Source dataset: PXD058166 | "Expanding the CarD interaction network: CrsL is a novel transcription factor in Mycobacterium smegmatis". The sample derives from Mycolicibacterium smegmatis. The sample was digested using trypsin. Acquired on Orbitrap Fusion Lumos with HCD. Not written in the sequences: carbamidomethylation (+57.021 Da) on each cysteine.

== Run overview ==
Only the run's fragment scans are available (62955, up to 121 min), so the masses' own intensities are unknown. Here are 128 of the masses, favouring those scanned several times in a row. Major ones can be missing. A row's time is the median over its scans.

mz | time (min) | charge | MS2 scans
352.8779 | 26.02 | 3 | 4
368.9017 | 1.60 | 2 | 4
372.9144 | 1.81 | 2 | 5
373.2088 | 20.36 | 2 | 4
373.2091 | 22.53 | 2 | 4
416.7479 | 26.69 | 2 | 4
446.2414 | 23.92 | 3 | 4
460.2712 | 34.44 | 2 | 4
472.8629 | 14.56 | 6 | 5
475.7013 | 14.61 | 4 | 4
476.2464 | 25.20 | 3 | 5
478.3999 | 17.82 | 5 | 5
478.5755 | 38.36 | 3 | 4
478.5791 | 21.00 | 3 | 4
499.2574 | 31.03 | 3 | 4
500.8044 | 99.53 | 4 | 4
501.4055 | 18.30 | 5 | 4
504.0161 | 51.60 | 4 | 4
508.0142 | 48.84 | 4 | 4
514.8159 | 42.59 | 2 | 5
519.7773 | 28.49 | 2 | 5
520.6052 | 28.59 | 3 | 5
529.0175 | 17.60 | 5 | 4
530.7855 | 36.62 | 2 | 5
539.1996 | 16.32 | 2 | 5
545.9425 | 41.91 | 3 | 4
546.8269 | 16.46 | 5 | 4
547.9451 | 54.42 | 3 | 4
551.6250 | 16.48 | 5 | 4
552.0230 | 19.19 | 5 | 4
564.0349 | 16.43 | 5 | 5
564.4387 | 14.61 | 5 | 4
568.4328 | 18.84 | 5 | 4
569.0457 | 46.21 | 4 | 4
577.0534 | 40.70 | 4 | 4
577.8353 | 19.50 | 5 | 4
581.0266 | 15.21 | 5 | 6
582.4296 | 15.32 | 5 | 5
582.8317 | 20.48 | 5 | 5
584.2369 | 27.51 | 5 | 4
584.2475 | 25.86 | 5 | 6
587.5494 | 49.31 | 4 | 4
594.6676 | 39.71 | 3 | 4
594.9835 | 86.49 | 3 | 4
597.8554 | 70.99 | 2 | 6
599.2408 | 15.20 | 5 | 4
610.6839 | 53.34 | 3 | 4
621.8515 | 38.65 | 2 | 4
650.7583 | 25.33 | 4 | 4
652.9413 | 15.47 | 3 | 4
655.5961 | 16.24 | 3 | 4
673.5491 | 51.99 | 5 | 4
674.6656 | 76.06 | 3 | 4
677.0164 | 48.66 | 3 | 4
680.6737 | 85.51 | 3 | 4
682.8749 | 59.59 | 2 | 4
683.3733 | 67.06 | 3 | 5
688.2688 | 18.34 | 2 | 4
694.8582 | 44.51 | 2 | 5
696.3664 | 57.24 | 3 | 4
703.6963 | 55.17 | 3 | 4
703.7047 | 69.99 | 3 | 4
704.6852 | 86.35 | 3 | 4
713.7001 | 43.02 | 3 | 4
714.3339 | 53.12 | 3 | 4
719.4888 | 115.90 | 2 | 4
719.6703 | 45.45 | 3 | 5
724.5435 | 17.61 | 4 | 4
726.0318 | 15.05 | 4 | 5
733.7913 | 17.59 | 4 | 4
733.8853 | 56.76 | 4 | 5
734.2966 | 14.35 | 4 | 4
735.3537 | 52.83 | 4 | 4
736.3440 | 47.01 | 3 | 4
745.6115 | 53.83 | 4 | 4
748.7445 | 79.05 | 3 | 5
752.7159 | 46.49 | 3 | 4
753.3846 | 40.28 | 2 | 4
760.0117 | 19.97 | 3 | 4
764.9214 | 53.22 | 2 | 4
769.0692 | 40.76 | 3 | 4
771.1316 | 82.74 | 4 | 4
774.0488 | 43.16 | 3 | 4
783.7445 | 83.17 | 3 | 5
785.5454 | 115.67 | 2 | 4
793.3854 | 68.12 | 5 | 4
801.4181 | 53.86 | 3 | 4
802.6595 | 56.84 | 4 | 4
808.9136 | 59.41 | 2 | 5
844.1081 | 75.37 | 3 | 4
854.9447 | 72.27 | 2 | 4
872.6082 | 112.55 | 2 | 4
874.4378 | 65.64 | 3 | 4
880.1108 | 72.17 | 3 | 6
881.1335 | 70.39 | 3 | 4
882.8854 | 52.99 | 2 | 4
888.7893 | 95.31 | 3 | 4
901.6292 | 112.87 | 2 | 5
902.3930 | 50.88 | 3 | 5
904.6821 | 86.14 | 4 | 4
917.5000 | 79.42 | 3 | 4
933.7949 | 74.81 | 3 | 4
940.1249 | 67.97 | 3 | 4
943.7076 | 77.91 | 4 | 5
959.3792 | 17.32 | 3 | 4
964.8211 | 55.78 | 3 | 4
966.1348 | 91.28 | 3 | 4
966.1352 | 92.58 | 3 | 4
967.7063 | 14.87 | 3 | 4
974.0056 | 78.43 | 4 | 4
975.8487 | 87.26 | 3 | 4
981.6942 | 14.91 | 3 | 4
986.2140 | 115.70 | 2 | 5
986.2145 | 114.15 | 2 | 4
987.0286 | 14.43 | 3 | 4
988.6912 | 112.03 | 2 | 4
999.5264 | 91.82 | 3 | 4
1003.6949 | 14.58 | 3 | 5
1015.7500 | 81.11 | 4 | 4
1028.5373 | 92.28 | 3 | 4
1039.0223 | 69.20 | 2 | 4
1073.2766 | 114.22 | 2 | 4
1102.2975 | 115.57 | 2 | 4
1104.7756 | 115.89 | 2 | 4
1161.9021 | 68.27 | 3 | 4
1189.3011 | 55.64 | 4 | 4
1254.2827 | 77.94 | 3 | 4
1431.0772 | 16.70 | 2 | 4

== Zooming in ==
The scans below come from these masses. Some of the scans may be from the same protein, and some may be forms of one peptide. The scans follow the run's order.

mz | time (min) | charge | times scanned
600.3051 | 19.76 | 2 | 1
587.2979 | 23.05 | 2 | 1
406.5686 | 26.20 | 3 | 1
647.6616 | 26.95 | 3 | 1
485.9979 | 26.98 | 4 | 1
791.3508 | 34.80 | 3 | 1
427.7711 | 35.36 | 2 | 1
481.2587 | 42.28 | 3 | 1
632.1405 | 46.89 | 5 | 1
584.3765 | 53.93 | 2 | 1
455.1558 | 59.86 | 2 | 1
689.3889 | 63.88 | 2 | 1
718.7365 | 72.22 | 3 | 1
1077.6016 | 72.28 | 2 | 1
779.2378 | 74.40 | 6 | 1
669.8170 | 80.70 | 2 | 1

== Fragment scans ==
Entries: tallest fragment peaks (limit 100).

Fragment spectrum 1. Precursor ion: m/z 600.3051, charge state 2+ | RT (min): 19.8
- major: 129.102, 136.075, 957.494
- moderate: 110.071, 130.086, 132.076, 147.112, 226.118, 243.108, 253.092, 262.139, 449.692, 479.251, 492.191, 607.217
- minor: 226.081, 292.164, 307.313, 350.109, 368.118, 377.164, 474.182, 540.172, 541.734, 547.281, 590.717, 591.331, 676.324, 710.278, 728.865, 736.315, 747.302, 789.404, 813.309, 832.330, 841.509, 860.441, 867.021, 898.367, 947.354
Sequence: NQPALEEAATR
Est. probability: 99%
From: HBHA-like protein (MSMEG_0919, Q3I5Q7)
Interpreted peaks: 226.081 [b2-NH3+], 243.108 [b2+], 479.251 [y9++], 547.281 [y5+], 676.324 [y6+], 789.404 [y7+], 860.441 [y8+], 957.494 [y9+]

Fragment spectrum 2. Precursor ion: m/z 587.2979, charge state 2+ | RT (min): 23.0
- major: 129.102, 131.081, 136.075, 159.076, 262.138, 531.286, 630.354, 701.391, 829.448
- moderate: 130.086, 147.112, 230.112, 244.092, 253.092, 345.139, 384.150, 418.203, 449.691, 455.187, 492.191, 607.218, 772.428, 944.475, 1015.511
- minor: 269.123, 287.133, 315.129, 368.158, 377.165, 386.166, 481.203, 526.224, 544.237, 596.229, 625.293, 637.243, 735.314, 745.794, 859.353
Sequence: SAADGAAVLNER
Est. probability: 99%
From: Limonene-1,2-epoxide hydrolase (MSMEI_2632, I7FC36)
Interpreted peaks: 131.081 [a2+], 159.076 [b2+], 230.112 [b3+], 244.092 [int NE], 287.133 [y2-NH3+], 315.129 [int AADG], 345.139 [b4+], 384.150 [b5-H2O+], 418.203 [y3+], 455.187 [b6-H2O+], 526.224 [b7-H2O+], 531.286 [y4+], 544.237 [b7+], 625.293 [b8-H2O+], 630.354 [y5+], 701.391 [y6+], 772.428 [y7+], 829.448 [y8+], 944.475 [y9+], 1015.511 [y10+]

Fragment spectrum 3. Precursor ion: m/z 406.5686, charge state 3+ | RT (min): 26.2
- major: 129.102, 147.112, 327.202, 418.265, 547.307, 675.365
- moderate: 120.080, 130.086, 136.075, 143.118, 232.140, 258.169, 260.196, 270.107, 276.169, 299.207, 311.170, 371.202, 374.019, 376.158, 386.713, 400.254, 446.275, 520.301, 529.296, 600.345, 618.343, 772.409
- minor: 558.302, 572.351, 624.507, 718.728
Sequence: FKGLPGAEGTLK
Est. probability: 99%
From: Small ribosomal subunit protein bS16 (rpsP, A0QV37)
Interpreted peaks: 120.080 [immonium F], 129.102 [y1-H2O+], 130.086 [y1-NH3+], 147.112 [y1+], 260.196 [y2+], 276.169 [b2+], 299.207 [int KGL], 386.713 [y8++], 400.254 [y4-H2O+], 418.265 [y4+], 446.275 [b4+], 529.296 [y5-H2O+], 547.307 [y5+], 572.351 [a6+], 600.345 [b6+], 618.343 [y6+], 675.365 [y7+], 772.409 [y8+]

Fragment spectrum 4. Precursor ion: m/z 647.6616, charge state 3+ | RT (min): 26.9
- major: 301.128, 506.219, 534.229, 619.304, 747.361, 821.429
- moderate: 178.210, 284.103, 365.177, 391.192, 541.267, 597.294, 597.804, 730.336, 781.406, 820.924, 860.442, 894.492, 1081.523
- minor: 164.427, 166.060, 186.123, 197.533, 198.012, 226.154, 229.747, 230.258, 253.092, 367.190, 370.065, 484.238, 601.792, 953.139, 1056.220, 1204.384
Sequence: YHPKEEPSLIQIDSER
Est. probability: 90%
From: Small ribosomal subunit protein bS16 (rpsP, A0QV37)
Interpreted peaks: 226.154 [int PK], 301.128 [b2+], 365.177 [y6-H2O++], 391.192 [y3+], 484.238 [int PKEE], 506.219 [y4+], 541.267 [b9++], 597.804 [b10++], 619.304 [y5+], 730.336 [y6-NH3+], 747.361 [y6+], 820.924 [y14++], 821.429 [y14++ isotope], 860.442 [y7+], 1081.523 [b9+]

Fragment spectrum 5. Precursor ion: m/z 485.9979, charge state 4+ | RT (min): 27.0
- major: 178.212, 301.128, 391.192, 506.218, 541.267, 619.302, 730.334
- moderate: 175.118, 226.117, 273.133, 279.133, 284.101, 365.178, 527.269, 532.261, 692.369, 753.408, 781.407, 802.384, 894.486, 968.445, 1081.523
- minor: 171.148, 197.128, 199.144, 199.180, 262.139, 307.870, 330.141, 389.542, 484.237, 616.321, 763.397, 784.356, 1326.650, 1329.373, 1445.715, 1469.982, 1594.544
The same neutral mass as scan 4, at another charge and at about the same time. The peaks in common include that scan's b2+, b9+, b9++, y3+, y4+ and y5+.
Sequence: YHPKEEPSLIQIDSER
Est. probability: 99%
From: Small ribosomal subunit protein bS16 (rpsP, A0QV37)
Interpreted peaks: 175.118 [y1+], 273.133 [a2+], 301.128 [b2+], 365.178 [y6-H2O++], 391.192 [y3+], 484.237 [int PKEE], 506.218 [y4+], 532.261 [b9-H2O++], 541.267 [b9++], 619.302 [y5+], 730.334 [y6-NH3+], 763.397 [y13-H2O++], 784.356 [b6+], 968.445 [b8+], 1081.523 [b9+]

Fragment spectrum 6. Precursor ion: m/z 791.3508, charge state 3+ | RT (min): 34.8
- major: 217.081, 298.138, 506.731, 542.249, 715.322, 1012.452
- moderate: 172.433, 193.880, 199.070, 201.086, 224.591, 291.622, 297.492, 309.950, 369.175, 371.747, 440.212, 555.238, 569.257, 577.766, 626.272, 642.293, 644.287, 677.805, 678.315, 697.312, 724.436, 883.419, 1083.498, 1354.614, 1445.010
Sequence: KDEAAEAPAEAAEAPAEAADAASES
Est. probability: 90%
From: Small ribosomal subunit protein bS16 (rpsP, A0QV37)
Interpreted peaks: 201.086 [int EA], 217.081 [y2-H2O+], 298.138 [int EAP], 369.175 [int AEAP], 440.212 [int PAEAA], 506.731 [b10++], 542.249 [b11++], 555.238 [int PAEAAD], 569.257 [b12-NH3++], 577.766 [b12++], 626.272 [b6-H2O+], 642.293 [b13++], 644.287 [b6+], 677.805 [b14++], 697.312 [b7-H2O+], 715.322 [b7+], 883.419 [b9+], 1012.452 [b10+], 1083.498 [b11+], 1354.614 [b14+]

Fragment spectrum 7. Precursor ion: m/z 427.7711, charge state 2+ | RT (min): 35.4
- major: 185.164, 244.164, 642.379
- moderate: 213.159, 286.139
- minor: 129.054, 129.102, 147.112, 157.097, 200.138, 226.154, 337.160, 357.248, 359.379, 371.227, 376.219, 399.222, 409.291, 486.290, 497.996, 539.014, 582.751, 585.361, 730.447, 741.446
Sequence: LVGVELPK
Est. probability: 99%
From: HBHA-like protein (MSMEG_0919, Q3I5Q7)
Interpreted peaks: 129.102 [y1-H2O+], 147.112 [y1+], 157.097 [int VG], 185.164 [a2+], 213.159 [b2+], 226.154 [y2-H2O+], 244.164 [y2+], 286.139 [int GVE], 357.248 [y3+], 371.227 [y7++], 399.222 [int GVEL], 486.290 [y4+], 585.361 [y5+], 642.379 [y6+], 741.446 [y7+]

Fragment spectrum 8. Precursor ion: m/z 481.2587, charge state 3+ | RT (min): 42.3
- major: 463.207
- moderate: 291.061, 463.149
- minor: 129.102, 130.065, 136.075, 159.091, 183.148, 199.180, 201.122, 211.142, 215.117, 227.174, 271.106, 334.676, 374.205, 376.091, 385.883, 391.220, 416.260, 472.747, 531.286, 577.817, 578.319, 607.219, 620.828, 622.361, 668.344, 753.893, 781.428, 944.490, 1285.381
Sequence: WTPLYLHDAGLR
Est. probability: 99%
From: Xaa-Pro dipeptidyl-peptidase C-terminal domain-containing protein (MSMEI_5144, I7FRY2)
Interpreted peaks: 136.075 [immonium Y], 159.091 [immonium W], 334.676 [y6++], 391.220 [y7++], 416.260 [y4+], 472.747 [y8++], 531.286 [y5+], 577.817 [y10++], 668.344 [y6+], 781.428 [y7+], 944.490 [y8+]

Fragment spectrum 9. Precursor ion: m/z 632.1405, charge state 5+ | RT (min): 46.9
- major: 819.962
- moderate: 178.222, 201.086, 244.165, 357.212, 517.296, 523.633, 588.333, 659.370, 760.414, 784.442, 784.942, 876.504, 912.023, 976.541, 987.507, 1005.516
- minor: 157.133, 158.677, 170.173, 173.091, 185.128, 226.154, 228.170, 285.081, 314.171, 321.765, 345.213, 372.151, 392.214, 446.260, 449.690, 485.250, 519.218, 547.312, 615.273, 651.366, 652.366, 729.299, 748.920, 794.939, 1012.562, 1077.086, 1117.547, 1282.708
Sequence: VKEPKPSKLDLFNAALAEAESGTTAAATTPK
Est. probability: 99%
From: Small ribosomal subunit protein bS16 (rpsP, A0QV37)
Interpreted peaks: 157.133 [int AL-CO], 173.091 [int TA], 185.128 [int AL], 201.086 [int AE], 226.154 [y2-H2O+], 228.170 [b2+], 244.165 [y2+], 314.171 [int LAE], 345.213 [y3+], 357.212 [b3+], 446.260 [y4+], 517.296 [y5+], 588.333 [y6+], 651.366 [b18+++], 659.370 [y7+], 748.920 [b13++], 760.414 [y8+], 784.442 [b14++], 819.962 [b15++], 876.504 [b16++], 912.023 [b17++], 976.541 [b18++], 987.507 [y11-H2O+], 1005.516 [y11+]

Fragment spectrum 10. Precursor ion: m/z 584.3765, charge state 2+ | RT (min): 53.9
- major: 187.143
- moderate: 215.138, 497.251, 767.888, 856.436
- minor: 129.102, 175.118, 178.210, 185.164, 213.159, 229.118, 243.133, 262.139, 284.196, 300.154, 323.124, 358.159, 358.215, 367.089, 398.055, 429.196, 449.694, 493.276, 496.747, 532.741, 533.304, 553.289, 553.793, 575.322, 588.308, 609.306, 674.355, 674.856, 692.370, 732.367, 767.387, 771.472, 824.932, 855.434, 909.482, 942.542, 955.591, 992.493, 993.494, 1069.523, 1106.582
Sequence: VLALPTVSVLR
Est. probability: 90%
From: Secreted protein (MSMEG_1837, A0QTG9)
Interpreted peaks: 175.118 [y1+], 185.164 [a2+], 213.159 [b2+], 284.196 [b3+], 771.472 [y7+], 955.591 [y9+]

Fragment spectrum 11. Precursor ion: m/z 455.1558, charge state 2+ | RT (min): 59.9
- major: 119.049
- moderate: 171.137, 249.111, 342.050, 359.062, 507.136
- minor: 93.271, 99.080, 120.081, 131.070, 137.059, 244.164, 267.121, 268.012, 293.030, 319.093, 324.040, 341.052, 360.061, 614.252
Sequence: unidentified

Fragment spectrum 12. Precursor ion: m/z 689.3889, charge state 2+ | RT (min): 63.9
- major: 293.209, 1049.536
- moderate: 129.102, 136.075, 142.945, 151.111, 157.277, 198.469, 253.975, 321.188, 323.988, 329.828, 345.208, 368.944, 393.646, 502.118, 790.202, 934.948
Sequence: unidentified

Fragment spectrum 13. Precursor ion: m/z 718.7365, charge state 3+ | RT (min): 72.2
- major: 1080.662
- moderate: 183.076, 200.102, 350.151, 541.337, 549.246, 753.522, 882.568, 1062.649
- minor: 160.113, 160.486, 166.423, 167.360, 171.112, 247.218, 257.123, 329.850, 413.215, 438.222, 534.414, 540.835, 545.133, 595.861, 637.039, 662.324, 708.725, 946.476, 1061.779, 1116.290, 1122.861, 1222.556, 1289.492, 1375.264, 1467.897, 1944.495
Sequence: AQYWLGVGAQPTEPVLALLK
Est. probability: 90%
From: Small ribosomal subunit protein bS16 (rpsP, A0QV37)
Interpreted peaks: 171.112 [int LG], 183.076 [b2-NH3+], 200.102 [b2+], 257.123 [int GAQ], 350.151 [int YW], 540.835 [y10++], 541.337 [y10++ isotope], 549.246 [b4+], 595.861 [y11-H2O++], 662.324 [b5+], 753.522 [y7+], 882.568 [y8+], 946.476 [b9+], 1062.649 [y10-H2O+], 1080.662 [y10+]

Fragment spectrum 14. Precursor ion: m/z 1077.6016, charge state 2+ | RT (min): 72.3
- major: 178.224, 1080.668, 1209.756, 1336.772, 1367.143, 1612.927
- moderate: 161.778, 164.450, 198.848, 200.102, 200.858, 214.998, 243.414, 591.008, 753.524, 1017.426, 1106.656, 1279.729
Same neutral mass as scan 13, in a different charge state and at about the same time. Shared peaks include that scan's b2+, y7+ and y10+.
Sequence: AQYWLGVGAQPTEPVLALLK
Est. probability: 60%
From: Small ribosomal subunit protein bS16 (rpsP, A0QV37), if the peptide is right
Interpreted peaks: 200.102 [b2+], 753.524 [y7+], 1080.668 [y10+], 1336.772 [y13+]

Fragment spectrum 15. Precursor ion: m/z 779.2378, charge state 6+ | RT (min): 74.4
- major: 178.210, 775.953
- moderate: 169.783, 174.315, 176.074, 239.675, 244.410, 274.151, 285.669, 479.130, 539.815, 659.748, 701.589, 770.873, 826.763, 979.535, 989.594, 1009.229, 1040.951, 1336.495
Sequence: no peptide assigned

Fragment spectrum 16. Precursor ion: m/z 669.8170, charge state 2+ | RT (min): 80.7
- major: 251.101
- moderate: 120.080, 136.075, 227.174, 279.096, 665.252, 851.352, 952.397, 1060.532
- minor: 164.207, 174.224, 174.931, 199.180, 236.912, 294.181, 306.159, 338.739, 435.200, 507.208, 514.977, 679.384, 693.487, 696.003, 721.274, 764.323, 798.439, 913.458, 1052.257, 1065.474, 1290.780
Sequence: DYFDYLDIFK
Est. probability: 90%
From: Limonene-1,2-epoxide hydrolase (MSMEI_2632, I7FC36)
Interpreted peaks: 120.080 [immonium F], 136.075 [immonium Y], 251.101 [a2+], 279.096 [b2+], 294.181 [y2+], 507.208 [int DYLD], 798.439 [y6+], 913.458 [y7+], 1060.532 [y8+]
Probable second peptide in the scan: IIYFAAYVITSVDDEMR (3+, m/z 669.34): 227.174 [b2+], 306.159 [y2+], 435.200 [y3+], 665.252 [y5+], 679.384 [b6+], 764.323 [y6+], 851.352 [y7+], 952.397 [y8+]

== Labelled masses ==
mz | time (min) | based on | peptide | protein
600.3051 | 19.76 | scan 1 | NQPALEEAATR | HBHA-like protein (Q3I5Q7)
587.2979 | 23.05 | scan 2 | SAADGAAVLNER | Limonene-1,2-epoxide hydrolase (I7FC36)
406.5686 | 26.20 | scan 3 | FKGLPGAEGTLK | rpsP
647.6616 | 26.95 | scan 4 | YHPKEEPSLIQIDSER | rpsP
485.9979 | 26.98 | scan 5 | YHPKEEPSLIQIDSER | rpsP
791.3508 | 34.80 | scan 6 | KDEAAEAPAEAAEAPAEAADAASES | rpsP
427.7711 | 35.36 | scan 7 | LVGVELPK | HBHA-like protein (Q3I5Q7)
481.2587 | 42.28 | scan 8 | WTPLYLHDAGLR | Xaa-Pro dipeptidyl-peptidase C-terminal domain-containing protein (I7FRY2)
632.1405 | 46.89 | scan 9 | VKEPKPSKLDLFNAALAEAESGTTAAATTPK | rpsP
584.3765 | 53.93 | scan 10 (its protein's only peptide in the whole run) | VLALPTVSVLR | Secreted protein (A0QTG9) (rests on one peptide)
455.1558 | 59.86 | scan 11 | unknown | -
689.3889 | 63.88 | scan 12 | unknown | -
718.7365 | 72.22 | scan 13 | AQYWLGVGAQPTEPVLALLK | rpsP
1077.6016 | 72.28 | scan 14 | AQYWLGVGAQPTEPVLALLK (uncertain) | rpsP, if the peptide is right
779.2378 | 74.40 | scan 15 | unknown | -
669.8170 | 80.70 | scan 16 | DYFDYLDIFK | Limonene-1,2-epoxide hydrolase (I7FC36)

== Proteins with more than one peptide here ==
- Scans 1 and 7: 2 peptides of HBHA-like protein (MSMEG_0919, Q3I5Q7). These scans cover residues 122-132 and 165-172 of its 232 residues.
- Scans 2 and 16: 2 peptides of Limonene-1,2-epoxide hydrolase (MSMEI_2632, I7FC36). These scans cover residues 73-84 and 115-124 of its 142 residues.
- Scans 3, 4, 5, 6, 9 and 13: 5 peptides of Small ribosomal subunit protein bS16 (rpsP, A0QV37). These scans cover residues 40-75, 83-125 and 132-156 of its 156 residues. Scan 14 may belong here too.